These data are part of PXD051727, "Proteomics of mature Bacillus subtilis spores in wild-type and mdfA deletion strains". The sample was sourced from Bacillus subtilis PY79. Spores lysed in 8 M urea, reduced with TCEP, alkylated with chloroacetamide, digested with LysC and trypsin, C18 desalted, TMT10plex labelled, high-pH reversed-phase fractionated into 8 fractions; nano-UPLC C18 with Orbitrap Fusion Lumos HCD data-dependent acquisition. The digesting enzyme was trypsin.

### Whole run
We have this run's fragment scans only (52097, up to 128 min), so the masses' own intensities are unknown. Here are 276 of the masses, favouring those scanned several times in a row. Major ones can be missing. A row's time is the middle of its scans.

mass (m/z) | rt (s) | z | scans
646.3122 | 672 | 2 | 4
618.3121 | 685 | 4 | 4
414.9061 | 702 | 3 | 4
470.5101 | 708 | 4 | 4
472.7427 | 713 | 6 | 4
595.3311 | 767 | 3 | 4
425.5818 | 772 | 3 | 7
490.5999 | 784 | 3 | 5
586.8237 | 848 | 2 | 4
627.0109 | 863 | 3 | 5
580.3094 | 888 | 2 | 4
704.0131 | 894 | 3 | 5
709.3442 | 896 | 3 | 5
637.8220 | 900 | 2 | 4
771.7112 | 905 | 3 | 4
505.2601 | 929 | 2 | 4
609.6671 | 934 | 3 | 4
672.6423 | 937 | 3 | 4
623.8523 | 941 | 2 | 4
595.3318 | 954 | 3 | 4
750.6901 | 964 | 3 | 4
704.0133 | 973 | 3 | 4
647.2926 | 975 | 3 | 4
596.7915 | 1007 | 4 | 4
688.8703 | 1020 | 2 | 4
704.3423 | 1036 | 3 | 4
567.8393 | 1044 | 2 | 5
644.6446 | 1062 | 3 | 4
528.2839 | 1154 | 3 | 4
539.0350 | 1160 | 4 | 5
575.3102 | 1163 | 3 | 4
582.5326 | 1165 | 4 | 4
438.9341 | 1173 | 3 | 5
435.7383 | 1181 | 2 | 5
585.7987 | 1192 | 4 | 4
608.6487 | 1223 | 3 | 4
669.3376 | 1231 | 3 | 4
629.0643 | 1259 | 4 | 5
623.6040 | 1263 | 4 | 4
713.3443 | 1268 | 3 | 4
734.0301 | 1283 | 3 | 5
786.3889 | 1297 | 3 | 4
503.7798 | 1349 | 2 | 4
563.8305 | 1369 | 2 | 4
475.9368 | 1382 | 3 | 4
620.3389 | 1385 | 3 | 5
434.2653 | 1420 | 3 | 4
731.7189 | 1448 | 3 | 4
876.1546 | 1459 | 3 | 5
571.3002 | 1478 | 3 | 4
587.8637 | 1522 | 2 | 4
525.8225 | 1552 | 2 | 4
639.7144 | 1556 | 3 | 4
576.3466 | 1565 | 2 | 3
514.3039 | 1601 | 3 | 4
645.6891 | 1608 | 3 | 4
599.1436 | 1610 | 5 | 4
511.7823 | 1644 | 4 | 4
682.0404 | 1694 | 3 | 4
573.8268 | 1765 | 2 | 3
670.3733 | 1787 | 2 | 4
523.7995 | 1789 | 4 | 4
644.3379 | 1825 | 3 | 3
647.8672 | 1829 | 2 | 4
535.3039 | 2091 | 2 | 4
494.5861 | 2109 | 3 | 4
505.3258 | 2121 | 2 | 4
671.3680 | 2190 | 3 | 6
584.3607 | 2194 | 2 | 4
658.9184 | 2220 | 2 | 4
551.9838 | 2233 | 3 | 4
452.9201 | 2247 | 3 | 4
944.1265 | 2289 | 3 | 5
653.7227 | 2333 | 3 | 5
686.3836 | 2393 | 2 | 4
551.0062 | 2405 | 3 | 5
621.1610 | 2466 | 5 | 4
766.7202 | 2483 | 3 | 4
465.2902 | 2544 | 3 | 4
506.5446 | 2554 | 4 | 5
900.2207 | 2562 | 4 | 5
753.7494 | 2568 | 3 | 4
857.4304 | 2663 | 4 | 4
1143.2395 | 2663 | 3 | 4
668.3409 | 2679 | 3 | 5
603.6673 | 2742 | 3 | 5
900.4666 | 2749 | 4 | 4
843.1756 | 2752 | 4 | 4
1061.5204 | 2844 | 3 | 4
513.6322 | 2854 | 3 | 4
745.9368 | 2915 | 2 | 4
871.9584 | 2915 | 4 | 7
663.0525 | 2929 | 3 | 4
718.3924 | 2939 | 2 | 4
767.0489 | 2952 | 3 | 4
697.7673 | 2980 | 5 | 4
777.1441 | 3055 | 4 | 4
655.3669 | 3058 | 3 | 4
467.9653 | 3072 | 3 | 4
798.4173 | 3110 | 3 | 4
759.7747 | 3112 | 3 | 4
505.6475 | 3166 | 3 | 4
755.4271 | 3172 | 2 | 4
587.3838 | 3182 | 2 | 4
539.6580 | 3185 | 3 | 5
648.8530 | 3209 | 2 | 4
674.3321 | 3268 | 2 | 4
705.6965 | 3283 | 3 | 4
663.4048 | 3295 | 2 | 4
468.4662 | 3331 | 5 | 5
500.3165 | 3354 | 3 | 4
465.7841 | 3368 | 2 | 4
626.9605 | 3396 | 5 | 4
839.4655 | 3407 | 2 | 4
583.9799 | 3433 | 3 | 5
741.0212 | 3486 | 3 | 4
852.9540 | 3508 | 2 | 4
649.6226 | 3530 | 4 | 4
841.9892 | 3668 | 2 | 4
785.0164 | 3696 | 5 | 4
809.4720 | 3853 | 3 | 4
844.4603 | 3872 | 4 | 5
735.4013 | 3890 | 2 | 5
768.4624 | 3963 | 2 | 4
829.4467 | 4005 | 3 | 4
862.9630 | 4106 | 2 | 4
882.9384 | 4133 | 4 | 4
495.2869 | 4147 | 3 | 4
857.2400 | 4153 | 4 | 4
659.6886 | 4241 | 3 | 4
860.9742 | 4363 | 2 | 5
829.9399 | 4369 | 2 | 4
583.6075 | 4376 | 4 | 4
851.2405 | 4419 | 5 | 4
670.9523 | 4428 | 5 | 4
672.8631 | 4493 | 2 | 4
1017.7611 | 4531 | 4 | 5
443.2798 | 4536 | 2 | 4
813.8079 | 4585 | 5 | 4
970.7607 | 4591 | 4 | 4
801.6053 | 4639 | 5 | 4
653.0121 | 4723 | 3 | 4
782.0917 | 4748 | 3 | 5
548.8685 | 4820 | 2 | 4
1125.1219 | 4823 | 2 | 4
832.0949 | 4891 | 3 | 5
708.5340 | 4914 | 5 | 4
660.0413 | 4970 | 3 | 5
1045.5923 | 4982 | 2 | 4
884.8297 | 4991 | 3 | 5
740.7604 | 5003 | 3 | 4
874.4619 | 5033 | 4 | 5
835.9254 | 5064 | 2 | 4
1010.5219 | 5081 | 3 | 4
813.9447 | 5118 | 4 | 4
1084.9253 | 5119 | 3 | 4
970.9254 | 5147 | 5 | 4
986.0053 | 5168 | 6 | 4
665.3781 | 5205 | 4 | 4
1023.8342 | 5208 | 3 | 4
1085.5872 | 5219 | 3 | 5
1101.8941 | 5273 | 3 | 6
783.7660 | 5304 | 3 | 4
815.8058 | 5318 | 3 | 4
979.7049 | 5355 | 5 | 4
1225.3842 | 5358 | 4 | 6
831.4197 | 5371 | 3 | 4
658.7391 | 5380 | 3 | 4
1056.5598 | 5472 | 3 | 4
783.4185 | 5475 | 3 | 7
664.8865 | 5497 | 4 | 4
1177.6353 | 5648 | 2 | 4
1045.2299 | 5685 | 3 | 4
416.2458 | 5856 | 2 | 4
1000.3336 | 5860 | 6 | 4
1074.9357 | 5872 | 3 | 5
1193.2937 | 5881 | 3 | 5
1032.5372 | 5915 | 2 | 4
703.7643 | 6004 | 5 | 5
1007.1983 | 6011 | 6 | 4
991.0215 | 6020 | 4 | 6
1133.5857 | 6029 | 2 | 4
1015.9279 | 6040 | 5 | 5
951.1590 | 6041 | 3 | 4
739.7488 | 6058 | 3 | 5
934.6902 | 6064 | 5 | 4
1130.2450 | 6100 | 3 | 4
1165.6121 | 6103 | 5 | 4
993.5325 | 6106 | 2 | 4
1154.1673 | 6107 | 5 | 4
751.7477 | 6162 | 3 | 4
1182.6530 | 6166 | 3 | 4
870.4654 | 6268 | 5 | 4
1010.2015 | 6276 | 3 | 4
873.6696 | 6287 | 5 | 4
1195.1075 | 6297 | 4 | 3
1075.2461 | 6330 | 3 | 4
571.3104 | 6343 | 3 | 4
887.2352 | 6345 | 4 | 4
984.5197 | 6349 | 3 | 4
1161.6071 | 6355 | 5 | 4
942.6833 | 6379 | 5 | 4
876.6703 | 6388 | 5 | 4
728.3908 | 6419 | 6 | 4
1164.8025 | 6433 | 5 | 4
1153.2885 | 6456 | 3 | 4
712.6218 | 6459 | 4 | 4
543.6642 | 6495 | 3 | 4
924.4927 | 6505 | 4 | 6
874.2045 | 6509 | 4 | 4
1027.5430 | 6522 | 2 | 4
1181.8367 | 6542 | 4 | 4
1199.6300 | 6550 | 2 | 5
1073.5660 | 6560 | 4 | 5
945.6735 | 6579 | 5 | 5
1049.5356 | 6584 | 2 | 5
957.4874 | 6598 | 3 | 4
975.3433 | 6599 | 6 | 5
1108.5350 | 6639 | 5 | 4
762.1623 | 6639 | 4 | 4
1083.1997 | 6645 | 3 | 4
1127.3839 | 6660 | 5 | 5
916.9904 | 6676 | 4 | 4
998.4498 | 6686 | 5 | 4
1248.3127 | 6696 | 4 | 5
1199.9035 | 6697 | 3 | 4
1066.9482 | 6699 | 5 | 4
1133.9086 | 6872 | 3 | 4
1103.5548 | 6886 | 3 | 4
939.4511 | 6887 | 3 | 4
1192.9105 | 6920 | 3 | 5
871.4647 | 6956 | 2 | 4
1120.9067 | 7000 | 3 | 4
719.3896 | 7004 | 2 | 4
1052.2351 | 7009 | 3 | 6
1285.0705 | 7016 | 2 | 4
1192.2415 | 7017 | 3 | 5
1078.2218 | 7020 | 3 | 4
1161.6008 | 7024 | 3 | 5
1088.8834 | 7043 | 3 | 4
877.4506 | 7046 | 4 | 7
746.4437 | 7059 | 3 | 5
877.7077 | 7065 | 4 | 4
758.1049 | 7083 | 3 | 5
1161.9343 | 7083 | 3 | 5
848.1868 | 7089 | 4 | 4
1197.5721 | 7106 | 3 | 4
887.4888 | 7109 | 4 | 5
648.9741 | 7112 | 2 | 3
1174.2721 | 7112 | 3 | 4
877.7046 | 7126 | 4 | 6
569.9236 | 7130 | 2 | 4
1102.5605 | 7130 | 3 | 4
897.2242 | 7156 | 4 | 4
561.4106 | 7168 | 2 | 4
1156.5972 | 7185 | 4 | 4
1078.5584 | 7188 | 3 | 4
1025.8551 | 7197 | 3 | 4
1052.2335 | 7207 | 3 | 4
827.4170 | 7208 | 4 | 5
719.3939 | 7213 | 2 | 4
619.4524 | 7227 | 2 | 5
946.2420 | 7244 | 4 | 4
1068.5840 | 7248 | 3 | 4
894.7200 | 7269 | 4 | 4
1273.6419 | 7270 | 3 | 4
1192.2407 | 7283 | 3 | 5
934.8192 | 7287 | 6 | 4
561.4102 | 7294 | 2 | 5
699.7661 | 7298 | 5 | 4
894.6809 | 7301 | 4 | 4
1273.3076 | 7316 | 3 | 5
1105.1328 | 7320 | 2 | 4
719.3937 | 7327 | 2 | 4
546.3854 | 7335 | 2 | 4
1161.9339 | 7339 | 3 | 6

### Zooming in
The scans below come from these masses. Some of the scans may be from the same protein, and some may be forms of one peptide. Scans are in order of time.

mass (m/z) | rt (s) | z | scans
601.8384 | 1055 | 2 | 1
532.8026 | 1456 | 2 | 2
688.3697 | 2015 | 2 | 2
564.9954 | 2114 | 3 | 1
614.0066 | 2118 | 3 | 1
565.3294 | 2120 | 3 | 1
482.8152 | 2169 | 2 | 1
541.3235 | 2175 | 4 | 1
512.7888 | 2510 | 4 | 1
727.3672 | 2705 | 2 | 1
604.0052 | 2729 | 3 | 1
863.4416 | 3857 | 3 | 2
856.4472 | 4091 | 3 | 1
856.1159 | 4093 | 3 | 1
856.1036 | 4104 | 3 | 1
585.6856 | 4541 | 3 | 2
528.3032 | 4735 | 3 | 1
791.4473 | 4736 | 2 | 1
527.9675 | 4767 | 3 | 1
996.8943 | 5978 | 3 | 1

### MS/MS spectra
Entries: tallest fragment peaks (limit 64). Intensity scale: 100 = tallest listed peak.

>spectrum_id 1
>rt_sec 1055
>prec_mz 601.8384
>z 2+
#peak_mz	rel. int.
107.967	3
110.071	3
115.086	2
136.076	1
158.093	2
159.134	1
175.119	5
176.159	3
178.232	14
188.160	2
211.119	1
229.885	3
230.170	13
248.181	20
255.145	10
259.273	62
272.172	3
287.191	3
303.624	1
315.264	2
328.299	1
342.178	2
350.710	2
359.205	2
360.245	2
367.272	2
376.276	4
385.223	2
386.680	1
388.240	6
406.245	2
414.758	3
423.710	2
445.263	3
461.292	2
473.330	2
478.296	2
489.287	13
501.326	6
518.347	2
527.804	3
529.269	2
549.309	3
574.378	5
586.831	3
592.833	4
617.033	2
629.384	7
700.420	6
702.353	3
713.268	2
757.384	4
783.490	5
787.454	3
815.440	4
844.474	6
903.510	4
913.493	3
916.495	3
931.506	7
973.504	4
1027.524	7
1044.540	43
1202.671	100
ID: [TMT6plex]-GTIQASGSPR (firm, 99%)
Peak assignments: {"158.093": "y1-17", "175.119": "y1", "230.170": "tag ion", "255.145": "y2-17", "272.172": "y2", "287.191": "b1", "342.178": "y3-17", "359.205": "y3", "360.245": "a2", "388.240": "b2", "473.330": "a3", "501.326": "b3", "592.833": "precursor-18^2", "629.384": "b4", "700.420": "b5", "702.353": "y7", "787.454": "b6", "815.440": "y8", "844.474": "b7", "903.510": "a8", "913.493": "b8-18", "916.495": "y9", "931.506": "b8", "1202.671": "precursor"}

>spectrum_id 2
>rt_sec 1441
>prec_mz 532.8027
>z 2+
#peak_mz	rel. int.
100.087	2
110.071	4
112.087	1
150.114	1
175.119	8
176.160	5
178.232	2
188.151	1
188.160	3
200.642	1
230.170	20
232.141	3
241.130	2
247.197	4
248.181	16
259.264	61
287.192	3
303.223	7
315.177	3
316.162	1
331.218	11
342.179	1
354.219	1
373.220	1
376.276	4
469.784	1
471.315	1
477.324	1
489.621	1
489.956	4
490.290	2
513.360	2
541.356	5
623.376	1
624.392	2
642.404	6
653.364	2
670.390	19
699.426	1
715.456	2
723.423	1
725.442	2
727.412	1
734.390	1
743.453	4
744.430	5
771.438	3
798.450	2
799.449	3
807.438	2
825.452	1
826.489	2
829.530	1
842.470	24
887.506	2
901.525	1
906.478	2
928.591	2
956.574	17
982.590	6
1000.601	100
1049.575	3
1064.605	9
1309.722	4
ID: [TMT6plex]-TPLTTM[Oxidation]R (fair, 70%)
Peak assignments: {"112.087": "R-17 immonium", "175.119": "y1", "230.170": "tag ion", "303.223": "a1", "331.218": "b1", "513.360": "a3", "541.356": "b3", "624.392": "b4-18", "642.404": "b4", "670.390": "y6-64", "715.456": "a5", "725.442": "b5-18", "734.390": "y6", "743.453": "b5", "826.489": "b6-64", "1064.605": "precursor"}

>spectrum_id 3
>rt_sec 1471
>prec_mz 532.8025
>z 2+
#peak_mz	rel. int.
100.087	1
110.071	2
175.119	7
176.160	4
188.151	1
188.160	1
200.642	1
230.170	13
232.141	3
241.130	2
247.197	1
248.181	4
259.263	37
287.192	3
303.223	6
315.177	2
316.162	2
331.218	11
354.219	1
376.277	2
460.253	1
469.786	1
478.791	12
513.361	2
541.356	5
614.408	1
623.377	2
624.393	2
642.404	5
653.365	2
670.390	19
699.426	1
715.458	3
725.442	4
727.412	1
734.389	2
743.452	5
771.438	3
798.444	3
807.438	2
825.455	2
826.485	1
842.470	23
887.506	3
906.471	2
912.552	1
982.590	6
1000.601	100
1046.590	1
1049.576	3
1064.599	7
ID: [TMT6plex]-TPLTTM[Oxidation]R (fair, 75%)
Peak assignments: {"175.119": "y1", "230.170": "tag ion", "303.223": "a1", "331.218": "b1", "460.253": "y4-64", "513.361": "a3", "541.356": "b3", "614.408": "a4", "624.393": "b4-18", "642.404": "b4", "670.390": "y6-64", "715.458": "a5", "725.442": "b5-18", "734.389": "y6", "743.452": "b5", "826.485": "b6-64", "1064.599": "precursor"}

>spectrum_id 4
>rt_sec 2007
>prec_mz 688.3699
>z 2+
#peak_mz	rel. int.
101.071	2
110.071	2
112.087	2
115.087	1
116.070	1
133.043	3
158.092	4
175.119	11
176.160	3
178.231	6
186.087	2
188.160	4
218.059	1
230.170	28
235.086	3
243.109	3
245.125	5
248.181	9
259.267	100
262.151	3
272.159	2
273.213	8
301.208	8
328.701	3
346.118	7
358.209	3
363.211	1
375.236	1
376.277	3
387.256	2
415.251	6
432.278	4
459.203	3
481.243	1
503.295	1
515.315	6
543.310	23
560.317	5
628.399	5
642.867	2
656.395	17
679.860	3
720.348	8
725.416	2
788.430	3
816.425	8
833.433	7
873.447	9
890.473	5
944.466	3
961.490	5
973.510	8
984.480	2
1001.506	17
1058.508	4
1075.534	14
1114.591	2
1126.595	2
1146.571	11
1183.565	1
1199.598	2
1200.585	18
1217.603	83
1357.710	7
ID: [TMT6plex]-ANQLC[Carbamidomethyl]GQLSR (firm, 99%)
Peak assignments: {"101.071": "Q immonium", "112.087": "R-17 immonium", "133.043": "C(cam) immonium", "158.092": "y1-17", "175.119": "y1", "230.170": "tag ion", "245.125": "y2-17", "262.151": "y2", "273.213": "a1", "301.208": "b1", "346.118": "int C[Carbamidomethyl]GQ", "358.209": "y3-17", "375.236": "y3", "387.256": "a2", "415.251": "b2", "459.203": "int QLC[Carbamidomethyl]G", "503.295": "y4", "515.315": "a3", "543.310": "b3", "560.317": "y5", "628.399": "a4", "656.395": "b4", "679.860": "precursor-17^2", "720.348": "y6", "788.430": "a5", "816.425": "b5", "833.433": "y7", "873.447": "b6", "944.466": "y8-17", "961.490": "y8", "973.510": "a7", "984.480": "b7-17", "1001.506": "b7", "1058.508": "y9-17", "1075.534": "y9", "1114.591": "b8"}

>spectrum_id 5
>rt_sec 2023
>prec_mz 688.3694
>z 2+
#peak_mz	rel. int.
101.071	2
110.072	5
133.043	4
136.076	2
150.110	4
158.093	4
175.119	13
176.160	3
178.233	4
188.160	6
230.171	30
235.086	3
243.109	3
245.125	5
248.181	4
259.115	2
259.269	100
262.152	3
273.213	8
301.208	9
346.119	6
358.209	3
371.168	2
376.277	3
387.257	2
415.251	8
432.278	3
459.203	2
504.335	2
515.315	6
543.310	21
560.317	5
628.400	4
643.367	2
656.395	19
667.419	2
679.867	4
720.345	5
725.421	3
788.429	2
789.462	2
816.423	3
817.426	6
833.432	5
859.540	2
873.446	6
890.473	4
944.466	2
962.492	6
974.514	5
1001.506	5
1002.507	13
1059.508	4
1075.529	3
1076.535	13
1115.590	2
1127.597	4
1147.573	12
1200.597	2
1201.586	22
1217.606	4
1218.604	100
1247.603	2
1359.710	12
Same precursor as scan 4 and at about the same time. The peaks in common include that scan's b6, b7, y1, y2, y5, y6, y7 and y9.
ID: [TMT6plex]-ANQLC[Carbamidomethyl]GQLSR (firm, 99%)
Peak assignments: {"101.071": "Q immonium", "133.043": "C(cam) immonium", "158.093": "y1-17", "175.119": "y1", "230.171": "tag ion", "245.125": "y2-17", "262.152": "y2", "273.213": "a1", "301.208": "b1", "346.119": "int C[Carbamidomethyl]GQ", "358.209": "y3-17", "387.257": "a2", "415.251": "b2", "459.203": "int QLC[Carbamidomethyl]G", "515.315": "a3", "543.310": "b3", "560.317": "y5", "628.400": "a4", "656.395": "b4", "720.345": "y6", "788.429": "a5", "816.423": "b5", "833.432": "y7", "873.446": "b6", "944.466": "y8-17", "1001.506": "b7", "1075.529": "y9"}

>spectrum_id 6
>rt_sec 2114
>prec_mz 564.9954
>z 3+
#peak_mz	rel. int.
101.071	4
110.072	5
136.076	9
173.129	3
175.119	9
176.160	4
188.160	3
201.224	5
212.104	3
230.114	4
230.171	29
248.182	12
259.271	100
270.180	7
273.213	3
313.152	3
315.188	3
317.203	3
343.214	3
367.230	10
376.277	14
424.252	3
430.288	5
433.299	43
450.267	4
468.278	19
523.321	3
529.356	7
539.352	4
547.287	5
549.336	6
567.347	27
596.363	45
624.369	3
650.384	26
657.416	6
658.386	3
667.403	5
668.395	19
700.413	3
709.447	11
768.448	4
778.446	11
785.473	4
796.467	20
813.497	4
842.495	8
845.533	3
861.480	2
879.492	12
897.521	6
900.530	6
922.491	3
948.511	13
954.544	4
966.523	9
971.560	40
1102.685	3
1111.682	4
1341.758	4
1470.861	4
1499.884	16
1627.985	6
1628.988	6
ID: [TMT6plex]-HTVTQTSLYGK[TMT6plex] (firm, 99%)
Peak assignments: {"101.071": "Q immonium", "110.072": "H immonium", "136.076": "Y immonium", "212.104": "int TQ-18", "230.114": "int TQ", "230.171": "tag ion", "367.230": "b1", "376.277": "y1", "433.299": "y2", "450.267": "b2-18", "468.278": "b2", "539.352": "a3", "549.336": "b3-18", "567.347": "b3", "596.363": "y3", "650.384": "b4-18", "668.395": "b4", "709.447": "y4", "778.446": "b5-18", "879.492": "b6-18", "897.521": "y6", "966.523": "b7-18"}

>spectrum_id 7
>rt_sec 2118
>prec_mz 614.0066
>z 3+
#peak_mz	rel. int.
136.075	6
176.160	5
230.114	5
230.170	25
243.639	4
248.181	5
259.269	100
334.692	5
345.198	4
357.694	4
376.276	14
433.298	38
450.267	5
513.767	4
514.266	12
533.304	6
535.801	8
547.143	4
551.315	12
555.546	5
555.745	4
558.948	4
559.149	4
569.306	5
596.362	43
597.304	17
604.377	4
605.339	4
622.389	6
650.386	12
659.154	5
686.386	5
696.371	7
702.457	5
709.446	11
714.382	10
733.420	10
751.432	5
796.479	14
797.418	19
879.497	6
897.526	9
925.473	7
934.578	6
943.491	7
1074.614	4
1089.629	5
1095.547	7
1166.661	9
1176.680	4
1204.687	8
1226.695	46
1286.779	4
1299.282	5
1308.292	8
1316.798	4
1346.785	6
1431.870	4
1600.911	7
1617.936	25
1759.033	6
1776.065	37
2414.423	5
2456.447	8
Compared with scan 6, this peptide measures about 147.03 Da heavier. The peaks in common include scan 6's y1, y2, y3, y4 and y6. Moved by the same mass: scan 6's b1 to 514.266 (b2 here), b3 to 714.382 (b4 here).
ID: [TMT6plex]-M[Oxidation]HTVTQTSLYGK[TMT6plex] (firm, 99%)
Peak assignments: {"136.075": "Y immonium", "230.170": "tag ion", "357.694": "b4^2", "376.276": "y1", "433.298": "y2", "450.267": "b2-64", "513.767": "b7-18^2", "514.266": "b2", "551.315": "b3-64", "596.362": "y3", "597.304": "b3-18", "650.386": "b4-64", "686.386": "a4", "696.371": "b4-18", "709.446": "y4", "714.382": "b4", "751.432": "b5-64", "796.479": "y5", "797.418": "b5-18", "897.526": "y6", "925.473": "b6-18", "943.491": "b6"}

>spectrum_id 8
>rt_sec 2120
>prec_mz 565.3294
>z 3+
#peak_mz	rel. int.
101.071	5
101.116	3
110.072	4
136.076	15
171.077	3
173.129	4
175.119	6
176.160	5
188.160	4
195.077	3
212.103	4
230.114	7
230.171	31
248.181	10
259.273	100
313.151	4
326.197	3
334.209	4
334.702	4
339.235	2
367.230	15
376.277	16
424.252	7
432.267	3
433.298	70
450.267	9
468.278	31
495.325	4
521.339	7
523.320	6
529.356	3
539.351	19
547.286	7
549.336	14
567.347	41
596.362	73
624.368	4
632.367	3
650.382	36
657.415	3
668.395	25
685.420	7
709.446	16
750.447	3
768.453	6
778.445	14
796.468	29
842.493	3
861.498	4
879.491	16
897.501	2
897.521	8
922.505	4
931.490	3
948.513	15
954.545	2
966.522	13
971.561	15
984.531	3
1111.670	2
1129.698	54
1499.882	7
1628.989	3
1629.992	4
ID: [TMT6plex]-HTVTQTSLYGK[TMT6plex] selected as M+1 (firm, 99%)
Peak assignments: {"101.071": "Q immonium", "110.072": "H immonium", "136.076": "Y immonium", "212.103": "int TQ-18", "230.114": "int TQ", "230.171": "tag ion", "334.702": "b4^2", "339.235": "a1", "367.230": "b1", "376.277": "y1", "433.298": "y2", "450.267": "b2-18", "468.278": "b2", "539.351": "a3", "549.336": "b3-18", "567.347": "b3", "596.362": "y3", "650.382": "b4-18", "668.395": "b4", "709.446": "y4", "778.445": "b5-18", "879.491": "b6-18", "897.501": "b6", "897.521": "y6", "966.522": "b7-18", "984.531": "b7"}

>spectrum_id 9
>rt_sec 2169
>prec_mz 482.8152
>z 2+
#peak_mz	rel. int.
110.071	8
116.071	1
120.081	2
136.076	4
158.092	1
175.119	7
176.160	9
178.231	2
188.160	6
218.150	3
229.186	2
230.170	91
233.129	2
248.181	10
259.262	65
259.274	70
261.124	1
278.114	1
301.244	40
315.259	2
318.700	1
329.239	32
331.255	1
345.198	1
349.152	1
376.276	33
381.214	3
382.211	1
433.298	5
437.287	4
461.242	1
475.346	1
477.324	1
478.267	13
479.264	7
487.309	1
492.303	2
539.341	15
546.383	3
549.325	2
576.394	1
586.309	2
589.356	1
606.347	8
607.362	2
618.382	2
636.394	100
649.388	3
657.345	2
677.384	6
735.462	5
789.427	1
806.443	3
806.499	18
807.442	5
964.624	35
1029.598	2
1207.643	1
ID: unassigned

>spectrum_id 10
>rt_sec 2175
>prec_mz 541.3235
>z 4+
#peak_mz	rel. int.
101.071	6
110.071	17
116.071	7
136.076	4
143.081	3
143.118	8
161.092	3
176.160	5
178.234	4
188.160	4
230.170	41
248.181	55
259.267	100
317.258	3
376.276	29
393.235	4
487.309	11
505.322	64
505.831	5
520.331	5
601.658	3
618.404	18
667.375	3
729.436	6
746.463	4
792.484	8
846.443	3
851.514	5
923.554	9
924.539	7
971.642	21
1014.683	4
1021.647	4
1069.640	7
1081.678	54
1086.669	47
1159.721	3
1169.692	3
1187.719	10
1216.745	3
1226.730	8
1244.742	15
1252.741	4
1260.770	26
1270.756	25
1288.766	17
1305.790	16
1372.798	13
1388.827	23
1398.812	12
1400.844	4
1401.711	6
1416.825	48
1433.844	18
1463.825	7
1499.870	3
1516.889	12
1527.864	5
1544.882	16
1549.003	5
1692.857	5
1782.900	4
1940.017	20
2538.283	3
ID: [TMT6plex]-K[TMT6plex]RLDDTTQQIEK[TMT6plex] (firm, 98%)
Peak assignments: {"101.071": "Q immonium", "230.170": "tag ion", "376.276": "y1", "487.309": "y2-18", "505.322": "y2", "618.404": "y3", "729.436": "y4-17", "746.463": "y4", "971.642": "b4", "1069.640": "b5-17", "1086.669": "b5", "1159.721": "a6", "1187.719": "b6", "1260.770": "a7", "1270.756": "b7-18", "1288.766": "b7", "1388.827": "a8", "1398.812": "b8-18", "1416.825": "b8", "1516.889": "a9", "1527.864": "b9-17", "1544.882": "b9"}

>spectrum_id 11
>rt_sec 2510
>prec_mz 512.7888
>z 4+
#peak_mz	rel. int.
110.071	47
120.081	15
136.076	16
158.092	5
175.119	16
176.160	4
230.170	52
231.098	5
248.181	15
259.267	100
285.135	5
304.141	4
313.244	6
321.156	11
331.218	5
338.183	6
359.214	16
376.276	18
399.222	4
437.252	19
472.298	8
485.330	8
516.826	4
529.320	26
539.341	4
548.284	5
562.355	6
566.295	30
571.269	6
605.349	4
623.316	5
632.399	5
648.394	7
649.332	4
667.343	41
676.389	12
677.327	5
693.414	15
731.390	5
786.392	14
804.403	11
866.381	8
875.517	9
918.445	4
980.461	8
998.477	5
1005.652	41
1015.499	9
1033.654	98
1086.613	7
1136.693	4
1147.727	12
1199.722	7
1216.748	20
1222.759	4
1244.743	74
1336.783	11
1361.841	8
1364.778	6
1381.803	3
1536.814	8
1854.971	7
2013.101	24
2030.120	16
ID: [TMT6plex]-EIGFK[TMT6plex]PNHTEVYR (firm, 99%)
Peak assignments: {"110.071": "H immonium", "120.081": "F immonium", "136.076": "Y immonium", "158.092": "y1-17", "175.119": "y1", "230.170": "tag ion", "231.098": "int TE", "321.156": "y2-17", "331.218": "a1", "338.183": "y2", "359.214": "b1", "437.252": "y3", "472.298": "b2", "529.320": "b3", "548.284": "y4-18", "562.355": "int GFK[TMT6plex]", "566.295": "y4", "648.394": "a4", "649.332": "y5-18", "667.343": "y5", "676.389": "b4", "786.392": "y6-18", "804.403": "y6", "918.445": "y7", "998.477": "y8-17", "1005.652": "a5", "1015.499": "y8", "1033.654": "b5", "1216.748": "a7", "1244.743": "b7", "1364.778": "b8-17", "1381.803": "b8"}

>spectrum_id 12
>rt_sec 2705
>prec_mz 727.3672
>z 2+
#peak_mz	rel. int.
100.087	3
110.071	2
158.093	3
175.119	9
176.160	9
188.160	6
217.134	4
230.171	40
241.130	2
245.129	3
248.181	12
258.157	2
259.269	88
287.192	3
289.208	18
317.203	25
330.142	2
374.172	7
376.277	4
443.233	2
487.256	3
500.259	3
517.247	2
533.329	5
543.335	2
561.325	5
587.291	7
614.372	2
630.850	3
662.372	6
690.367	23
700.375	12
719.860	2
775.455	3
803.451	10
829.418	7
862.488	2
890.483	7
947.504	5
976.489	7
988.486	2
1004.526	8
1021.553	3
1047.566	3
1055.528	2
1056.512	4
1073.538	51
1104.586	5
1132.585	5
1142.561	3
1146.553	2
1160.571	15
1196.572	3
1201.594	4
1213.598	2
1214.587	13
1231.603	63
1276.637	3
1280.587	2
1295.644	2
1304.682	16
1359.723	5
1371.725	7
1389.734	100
ID: [TMT6plex]-SPFELSGGQM[Oxidation]R (firm, 99%)
Peak assignments: {"158.093": "y1-17", "175.119": "y1", "230.171": "tag ion", "258.157": "y2-64", "289.208": "a1", "317.203": "b1", "500.259": "y5-64", "533.329": "a3", "561.325": "b3", "587.291": "y6-64", "662.372": "a4", "690.367": "b4", "700.375": "y7-64", "775.455": "a5", "803.451": "b5", "829.418": "y8-64", "862.488": "a6", "890.483": "b6", "947.504": "b7", "976.489": "y9-64", "1004.526": "b8", "1073.538": "y10-64", "1104.586": "a9", "1132.585": "b9"}

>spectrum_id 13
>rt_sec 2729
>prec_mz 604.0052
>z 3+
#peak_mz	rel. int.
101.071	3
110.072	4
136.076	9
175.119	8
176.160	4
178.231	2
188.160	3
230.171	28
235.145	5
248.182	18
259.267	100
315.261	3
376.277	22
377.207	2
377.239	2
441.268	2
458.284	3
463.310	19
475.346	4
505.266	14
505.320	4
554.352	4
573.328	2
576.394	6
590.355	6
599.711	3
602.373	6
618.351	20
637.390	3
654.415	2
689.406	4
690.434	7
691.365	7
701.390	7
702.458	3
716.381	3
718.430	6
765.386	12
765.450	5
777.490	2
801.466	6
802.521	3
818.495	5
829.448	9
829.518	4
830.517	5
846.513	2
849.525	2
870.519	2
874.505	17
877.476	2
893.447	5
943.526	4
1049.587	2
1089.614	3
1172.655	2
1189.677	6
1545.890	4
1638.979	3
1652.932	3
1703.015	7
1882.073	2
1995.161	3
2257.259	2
ID: [TMT6plex]-M[Oxidation]QLM[Oxidation]QVQNLSK[TMT6plex] (firm, 99%)
Peak assignments: {"101.071": "Q immonium", "230.171": "tag ion", "376.277": "y1", "377.207": "b1", "441.268": "b2-64", "463.310": "y2", "505.266": "b2", "554.352": "b3-64", "576.394": "y3", "590.355": "a3", "618.351": "b3", "690.434": "y4", "701.390": "b4-64", "765.386": "b4", "801.466": "y5-17", "818.495": "y5", "829.448": "b5-64", "893.447": "b5"}

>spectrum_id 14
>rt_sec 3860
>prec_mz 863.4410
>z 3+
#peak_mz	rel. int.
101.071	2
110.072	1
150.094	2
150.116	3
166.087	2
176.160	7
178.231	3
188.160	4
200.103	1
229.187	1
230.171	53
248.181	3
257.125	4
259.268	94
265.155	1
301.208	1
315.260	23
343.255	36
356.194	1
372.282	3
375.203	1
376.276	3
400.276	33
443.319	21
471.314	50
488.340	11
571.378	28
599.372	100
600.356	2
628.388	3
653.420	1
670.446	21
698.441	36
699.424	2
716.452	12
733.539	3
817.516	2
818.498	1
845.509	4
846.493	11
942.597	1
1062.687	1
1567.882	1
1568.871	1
ID: unidentified

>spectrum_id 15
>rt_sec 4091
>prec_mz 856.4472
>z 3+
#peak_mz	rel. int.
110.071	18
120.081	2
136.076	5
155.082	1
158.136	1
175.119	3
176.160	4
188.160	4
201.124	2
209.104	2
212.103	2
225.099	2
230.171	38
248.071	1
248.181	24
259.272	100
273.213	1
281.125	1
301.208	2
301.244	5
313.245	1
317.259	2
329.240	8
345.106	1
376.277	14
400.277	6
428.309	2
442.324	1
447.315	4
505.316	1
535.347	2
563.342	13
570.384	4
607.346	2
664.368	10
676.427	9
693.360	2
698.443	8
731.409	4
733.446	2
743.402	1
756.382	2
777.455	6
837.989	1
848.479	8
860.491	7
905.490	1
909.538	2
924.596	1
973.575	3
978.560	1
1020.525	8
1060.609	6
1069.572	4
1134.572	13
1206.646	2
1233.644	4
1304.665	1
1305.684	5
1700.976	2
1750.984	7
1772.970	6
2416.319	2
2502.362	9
ID: [TMT6plex]-VAYIGDGN[Deamidated]NVAHSLM[Oxidation]IGC[Carbamidomethyl]AK[TMT6plex] selected as M+2 (good, 85%)
Peak assignments: {"110.071": "H immonium", "136.076": "Y immonium", "230.171": "tag ion", "301.244": "a1", "329.240": "b1", "345.106": "int GDGN[Deamidated]", "376.277": "y1", "400.277": "b2", "447.315": "y2", "535.347": "a3", "563.342": "b3", "607.346": "y3", "664.368": "y4", "676.427": "b4", "733.446": "b5", "756.382": "b13-17^2", "777.455": "y5", "848.479": "b6", "860.491": "y6-64", "905.490": "b7", "973.575": "y7-64", "1020.525": "b8", "1060.609": "y8-64", "1134.572": "b9", "1233.644": "b10", "1304.665": "b11"}

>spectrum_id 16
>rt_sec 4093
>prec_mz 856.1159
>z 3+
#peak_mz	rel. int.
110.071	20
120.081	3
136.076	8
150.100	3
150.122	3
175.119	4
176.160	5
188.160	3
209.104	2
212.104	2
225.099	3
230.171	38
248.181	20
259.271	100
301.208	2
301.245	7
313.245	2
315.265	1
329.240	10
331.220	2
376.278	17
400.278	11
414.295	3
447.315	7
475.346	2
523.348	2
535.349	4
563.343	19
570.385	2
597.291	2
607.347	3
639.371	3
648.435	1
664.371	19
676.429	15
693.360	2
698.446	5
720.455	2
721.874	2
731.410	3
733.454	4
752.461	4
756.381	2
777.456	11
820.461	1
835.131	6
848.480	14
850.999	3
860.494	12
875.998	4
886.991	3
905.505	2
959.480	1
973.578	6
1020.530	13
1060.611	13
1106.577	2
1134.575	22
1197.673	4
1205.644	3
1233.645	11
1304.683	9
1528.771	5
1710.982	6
ID: [TMT6plex]-VAYIGDGN[Deamidated]NVAHSLM[Oxidation]IGC[Carbamidomethyl]AK[TMT6plex] selected as M+1 (good, 85%)
Peak assignments: {"110.071": "H immonium", "136.076": "Y immonium", "209.104": "int AH", "225.099": "int HS", "230.171": "tag ion", "301.245": "a1", "329.240": "b1", "376.278": "y1", "400.278": "b2", "447.315": "y2", "535.349": "a3", "563.343": "b3", "607.347": "y3", "648.435": "a4", "664.371": "y4", "676.429": "b4", "733.454": "b5", "756.381": "b13-17^2", "777.456": "y5", "848.480": "b6", "860.494": "y6-64", "905.505": "b7", "973.578": "y7-64", "1020.530": "b8", "1060.611": "y8-64", "1106.577": "a9", "1134.575": "b9", "1197.673": "y9-64", "1205.644": "a10", "1233.645": "b10", "1304.683": "b11", "1528.771": "b13"}

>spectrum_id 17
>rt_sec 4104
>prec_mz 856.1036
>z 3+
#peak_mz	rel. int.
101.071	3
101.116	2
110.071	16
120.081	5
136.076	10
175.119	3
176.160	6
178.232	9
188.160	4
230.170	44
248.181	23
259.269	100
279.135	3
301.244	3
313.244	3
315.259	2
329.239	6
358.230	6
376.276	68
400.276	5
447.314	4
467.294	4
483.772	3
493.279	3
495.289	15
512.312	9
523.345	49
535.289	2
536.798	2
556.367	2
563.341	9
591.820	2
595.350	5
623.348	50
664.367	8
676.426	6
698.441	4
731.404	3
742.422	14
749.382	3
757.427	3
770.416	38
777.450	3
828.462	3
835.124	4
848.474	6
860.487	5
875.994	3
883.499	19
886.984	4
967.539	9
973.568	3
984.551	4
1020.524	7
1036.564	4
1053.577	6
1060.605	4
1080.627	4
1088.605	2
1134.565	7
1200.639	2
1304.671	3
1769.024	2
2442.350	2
ID: [TMT6plex]-VAYIGDGN[Deamidated]NVAHSLM[Oxidation]IGC[Carbamidomethyl]AK[TMT6plex] selected as M+1 (good, 85%)
Peak assignments: {"110.071": "H immonium", "136.076": "Y immonium", "230.170": "tag ion", "301.244": "a1", "329.239": "b1", "376.276": "y1", "400.276": "b2", "447.314": "y2", "563.341": "b3", "664.367": "y4", "676.426": "b4", "777.450": "y5", "848.474": "b6", "860.487": "y6-64", "973.568": "y7-64", "1020.524": "b8", "1060.605": "y8-64", "1134.565": "b9", "1304.671": "b11"}

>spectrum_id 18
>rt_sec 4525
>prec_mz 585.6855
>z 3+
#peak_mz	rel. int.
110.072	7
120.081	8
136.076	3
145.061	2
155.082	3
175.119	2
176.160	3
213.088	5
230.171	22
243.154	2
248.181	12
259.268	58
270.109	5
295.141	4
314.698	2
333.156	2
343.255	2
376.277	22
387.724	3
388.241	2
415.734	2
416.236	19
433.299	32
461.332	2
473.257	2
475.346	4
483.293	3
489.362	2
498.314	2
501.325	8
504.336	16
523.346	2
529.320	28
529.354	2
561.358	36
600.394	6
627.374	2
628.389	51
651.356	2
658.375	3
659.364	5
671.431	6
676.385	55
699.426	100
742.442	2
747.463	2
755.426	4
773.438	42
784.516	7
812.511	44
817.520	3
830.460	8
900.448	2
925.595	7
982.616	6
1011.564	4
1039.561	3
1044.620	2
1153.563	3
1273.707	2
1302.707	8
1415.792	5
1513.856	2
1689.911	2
ID: [TMT6plex]-GEIVALLGPN[Deamidated]GAGK[TMT6plex] (firm, 99%)
Peak assignments: {"155.082": "int GP", "213.088": "int PN[Deamidated]", "230.171": "tag ion", "270.109": "int GPN[Deamidated]", "376.277": "y1", "388.241": "a2", "415.734": "y7^2", "416.236": "b2", "433.299": "y2", "501.325": "a3", "504.336": "y3", "529.320": "b3", "561.358": "y4", "600.394": "a4", "628.389": "b4", "659.364": "y5-17", "671.431": "a5", "676.385": "y5", "699.426": "b5", "773.438": "y6", "784.516": "a6", "812.511": "b6", "830.460": "y7", "925.595": "b7", "982.616": "b8"}

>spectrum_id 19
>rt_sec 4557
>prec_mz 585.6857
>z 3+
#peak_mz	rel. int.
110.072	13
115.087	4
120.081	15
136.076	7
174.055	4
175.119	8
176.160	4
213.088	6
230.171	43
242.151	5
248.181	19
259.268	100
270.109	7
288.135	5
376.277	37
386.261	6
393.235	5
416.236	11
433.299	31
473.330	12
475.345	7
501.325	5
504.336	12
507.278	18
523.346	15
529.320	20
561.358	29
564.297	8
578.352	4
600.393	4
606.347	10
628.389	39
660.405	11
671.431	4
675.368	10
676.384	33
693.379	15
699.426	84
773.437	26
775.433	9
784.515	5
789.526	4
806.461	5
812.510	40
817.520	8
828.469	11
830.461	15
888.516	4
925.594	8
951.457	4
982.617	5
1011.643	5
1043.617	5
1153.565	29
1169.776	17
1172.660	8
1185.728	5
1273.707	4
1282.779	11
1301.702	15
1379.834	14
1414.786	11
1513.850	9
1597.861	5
Same precursor as scan 18. The peaks in common include scan 18's b8, y1, y2, y3, y4, y5, y6 and y7.
ID: [TMT6plex]-GEIVALLGPN[Deamidated]GAGK[TMT6plex] (firm, 99%)
Peak assignments: {"213.088": "int PN[Deamidated]", "230.171": "tag ion", "270.109": "int GPN[Deamidated]", "376.277": "y1", "416.236": "b2", "433.299": "y2", "501.325": "a3", "504.336": "y3", "529.320": "b3", "561.358": "y4", "600.393": "a4", "628.389": "b4", "671.431": "a5", "676.384": "y5", "699.426": "b5", "773.437": "y6", "784.515": "a6", "812.510": "b6", "830.461": "y7", "925.594": "b7", "982.617": "b8"}

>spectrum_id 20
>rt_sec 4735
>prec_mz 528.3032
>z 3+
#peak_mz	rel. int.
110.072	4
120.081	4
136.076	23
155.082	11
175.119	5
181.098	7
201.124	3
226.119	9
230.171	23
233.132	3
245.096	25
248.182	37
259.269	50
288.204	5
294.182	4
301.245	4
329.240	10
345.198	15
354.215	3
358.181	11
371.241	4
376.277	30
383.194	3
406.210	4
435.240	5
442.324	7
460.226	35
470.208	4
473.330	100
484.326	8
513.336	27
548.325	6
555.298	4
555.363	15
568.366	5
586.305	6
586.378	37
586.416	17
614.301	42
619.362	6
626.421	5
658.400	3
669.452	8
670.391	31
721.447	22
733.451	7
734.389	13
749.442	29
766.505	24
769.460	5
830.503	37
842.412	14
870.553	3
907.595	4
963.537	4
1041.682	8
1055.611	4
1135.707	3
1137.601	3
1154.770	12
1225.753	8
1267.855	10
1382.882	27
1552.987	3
ID: [TMT6plex]-VLSGYVDAIM[Oxidation]IR selected as M+1 (firm, 99%)
Peak assignments: {"136.076": "Y immonium", "175.119": "y1", "230.171": "tag ion", "288.204": "y2", "301.245": "a1", "329.240": "b1", "371.241": "y3-64", "435.240": "y3", "442.324": "b2", "484.326": "y4-64", "548.325": "y4", "555.363": "y5-64", "568.366": "b4-18", "586.378": "b4", "619.362": "y5", "670.391": "y6-64", "721.447": "a5", "734.389": "y6", "749.442": "b5", "769.460": "y7-64", "830.503": "b6-18", "963.537": "b7"}

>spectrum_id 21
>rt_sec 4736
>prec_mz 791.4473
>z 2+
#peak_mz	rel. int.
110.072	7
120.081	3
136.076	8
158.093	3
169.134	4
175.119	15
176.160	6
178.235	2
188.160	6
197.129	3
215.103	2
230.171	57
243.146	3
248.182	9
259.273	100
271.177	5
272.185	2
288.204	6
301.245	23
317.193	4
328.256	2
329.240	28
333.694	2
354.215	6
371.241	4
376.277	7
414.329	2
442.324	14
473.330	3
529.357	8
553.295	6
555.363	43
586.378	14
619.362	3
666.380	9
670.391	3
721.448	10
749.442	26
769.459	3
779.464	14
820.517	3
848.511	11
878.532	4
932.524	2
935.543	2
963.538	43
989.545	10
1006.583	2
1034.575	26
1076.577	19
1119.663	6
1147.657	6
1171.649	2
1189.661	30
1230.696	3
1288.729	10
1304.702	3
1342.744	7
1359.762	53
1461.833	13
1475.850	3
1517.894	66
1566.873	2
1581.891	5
ID: [TMT6plex]-VLSGYVDAIM[Oxidation]IR (firm, 99%)
Peak assignments: {"136.076": "Y immonium", "158.093": "y1-17", "175.119": "y1", "230.171": "tag ion", "271.177": "y2-17", "288.204": "y2", "301.245": "a1", "329.240": "b1", "371.241": "y3-64", "414.329": "a2", "442.324": "b2", "529.357": "b3", "555.363": "y5-64", "586.378": "b4", "619.362": "y5", "670.391": "y6-64", "721.448": "a5", "749.442": "b5", "769.459": "y7-64", "820.517": "a6", "848.511": "b6", "932.524": "y8-64", "935.543": "a7", "963.538": "b7", "989.545": "y9-64", "1006.583": "a8", "1034.575": "b8", "1076.577": "y10-64", "1119.663": "a9", "1147.657": "b9", "1189.661": "y11-64", "1230.696": "b10-64", "1581.891": "precursor"}

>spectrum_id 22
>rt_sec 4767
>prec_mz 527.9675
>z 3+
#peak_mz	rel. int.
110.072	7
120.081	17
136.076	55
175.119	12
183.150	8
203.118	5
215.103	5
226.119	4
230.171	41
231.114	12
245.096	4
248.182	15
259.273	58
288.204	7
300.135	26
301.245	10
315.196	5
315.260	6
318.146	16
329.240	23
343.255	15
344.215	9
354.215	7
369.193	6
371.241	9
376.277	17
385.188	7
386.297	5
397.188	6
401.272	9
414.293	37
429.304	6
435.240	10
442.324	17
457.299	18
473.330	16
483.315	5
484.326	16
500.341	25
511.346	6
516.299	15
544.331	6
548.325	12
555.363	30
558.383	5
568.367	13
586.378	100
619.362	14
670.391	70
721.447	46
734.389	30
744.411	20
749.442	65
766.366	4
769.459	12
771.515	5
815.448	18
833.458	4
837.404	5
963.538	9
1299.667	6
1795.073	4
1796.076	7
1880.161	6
Same neutral mass as scan 21, at another charge. Shared peaks include scan 21's b1, b2, b4, b5, b7, y1, y2 and y5.
ID: [TMT6plex]-VLSGYVDAIM[Oxidation]IR (firm, 99%)
Peak assignments: {"136.076": "Y immonium", "175.119": "y1", "230.171": "tag ion", "288.204": "y2", "301.245": "a1", "329.240": "b1", "371.241": "y3-64", "435.240": "y3", "442.324": "b2", "484.326": "y4-64", "511.346": "b3-18", "548.325": "y4", "555.363": "y5-64", "558.383": "a4", "568.367": "b4-18", "586.378": "b4", "619.362": "y5", "670.391": "y6-64", "721.447": "a5", "734.389": "y6", "749.442": "b5", "769.459": "y7-64", "815.448": "y7-18", "833.458": "y7", "963.538": "b7"}

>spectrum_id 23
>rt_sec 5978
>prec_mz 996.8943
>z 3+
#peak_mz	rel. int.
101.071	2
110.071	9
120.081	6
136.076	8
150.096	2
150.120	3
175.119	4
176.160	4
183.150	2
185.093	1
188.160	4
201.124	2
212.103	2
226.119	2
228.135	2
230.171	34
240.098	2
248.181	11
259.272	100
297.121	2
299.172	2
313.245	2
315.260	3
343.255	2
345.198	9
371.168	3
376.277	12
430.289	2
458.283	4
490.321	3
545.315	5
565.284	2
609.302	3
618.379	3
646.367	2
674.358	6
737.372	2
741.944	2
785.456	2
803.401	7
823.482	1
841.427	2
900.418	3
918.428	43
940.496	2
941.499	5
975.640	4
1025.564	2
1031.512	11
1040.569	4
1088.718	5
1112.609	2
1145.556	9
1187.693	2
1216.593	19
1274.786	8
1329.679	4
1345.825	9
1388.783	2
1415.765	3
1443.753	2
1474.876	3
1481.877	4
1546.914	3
ID: [TMT6plex]-DLSEEDINALLAEAGELK[TMT6plex]QNK[TMT6plex] selected as M+1 (firm, 99%)
Peak assignments: {"101.071": "Q immonium", "230.171": "tag ion", "299.172": "int INA", "345.198": "b1", "376.277": "y1", "430.289": "a2", "458.283": "b2", "490.321": "y2", "545.315": "b3", "618.379": "y3", "646.367": "a4", "674.358": "b4", "803.401": "b5", "900.418": "b6-18", "918.428": "b6", "975.640": "y4", "1031.512": "b7", "1088.718": "y5", "1145.556": "b8", "1216.593": "b9", "1274.786": "y7", "1329.679": "b10", "1345.825": "y8", "1474.876": "y9"}

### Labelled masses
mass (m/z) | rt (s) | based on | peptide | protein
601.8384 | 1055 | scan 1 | [TMT6plex]-GTIQASGSPR | ecfAB
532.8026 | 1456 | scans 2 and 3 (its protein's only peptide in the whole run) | [TMT6plex]-TPLTTM[Oxidation]R (uncertain) | walK, if the peptide is right (rests on one peptide)
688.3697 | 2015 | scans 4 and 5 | [TMT6plex]-ANQLC[Carbamidomethyl]GQLSR | skfE
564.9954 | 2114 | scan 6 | [TMT6plex]-HTVTQTSLYGK[TMT6plex] | argF
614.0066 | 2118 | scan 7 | [TMT6plex]-M[Oxidation]HTVTQTSLYGK[TMT6plex] | argF
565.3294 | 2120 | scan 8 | [TMT6plex]-HTVTQTSLYGK[TMT6plex] selected as M+1 | argF
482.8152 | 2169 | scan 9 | unlabelled | -
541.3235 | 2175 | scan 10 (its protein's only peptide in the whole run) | [TMT6plex]-K[TMT6plex]RLDDTTQQIEK[TMT6plex] | yabA (rests on one peptide)
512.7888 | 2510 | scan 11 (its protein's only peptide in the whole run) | [TMT6plex]-EIGFK[TMT6plex]PNHTEVYR | rtp (rests on one peptide)
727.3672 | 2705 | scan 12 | [TMT6plex]-SPFELSGGQM[Oxidation]R | ecfAB
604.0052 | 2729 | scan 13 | [TMT6plex]-M[Oxidation]QLM[Oxidation]QVQNLSK[TMT6plex] | skfE
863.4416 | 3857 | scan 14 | unlabelled | -
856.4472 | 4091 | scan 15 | [TMT6plex]-VAYIGDGN[Deamidated]NVAHSLM[Oxidation]IGC[Carbamidomethyl]AK[TMT6plex] selected as M+2 | argF
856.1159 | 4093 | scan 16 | [TMT6plex]-VAYIGDGN[Deamidated]NVAHSLM[Oxidation]IGC[Carbamidomethyl]AK[TMT6plex] selected as M+1 | argF
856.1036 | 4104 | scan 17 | [TMT6plex]-VAYIGDGN[Deamidated]NVAHSLM[Oxidation]IGC[Carbamidomethyl]AK[TMT6plex] selected as M+1 | argF
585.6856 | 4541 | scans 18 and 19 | [TMT6plex]-GEIVALLGPN[Deamidated]GAGK[TMT6plex] | skfE
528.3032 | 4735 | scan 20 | [TMT6plex]-VLSGYVDAIM[Oxidation]IR selected as M+1 | argF
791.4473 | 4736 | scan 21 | [TMT6plex]-VLSGYVDAIM[Oxidation]IR | argF
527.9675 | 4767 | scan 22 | [TMT6plex]-VLSGYVDAIM[Oxidation]IR | argF
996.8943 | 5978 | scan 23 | [TMT6plex]-DLSEEDINALLAEAGELK[TMT6plex]QNK[TMT6plex] selected as M+1 | argF

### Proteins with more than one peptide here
- Scans 1 and 12: 2 peptides of Energy-coupling factor transporter ATP-binding protein EcfA2 (ecfAB, P70970). These scans cover residues 129-139 and 209-218 of its 276 residues.
- Scans 4, 5, 13, 18 and 19: 3 peptides of SkfA peptide export ATP-binding protein SkfE (skfE, O31427). These scans cover residues 1-11, 29-42 and 126-135 of its 239 residues.
- Scans 6, 7, 8, 15, 16, 17, 20, 21, 22 and 23: 5 peptides of Ornithine carbamoyltransferase (argF, P18186). These scans cover residues 1-12, 19-39, 97-108 and 158-177 of its 319 residues.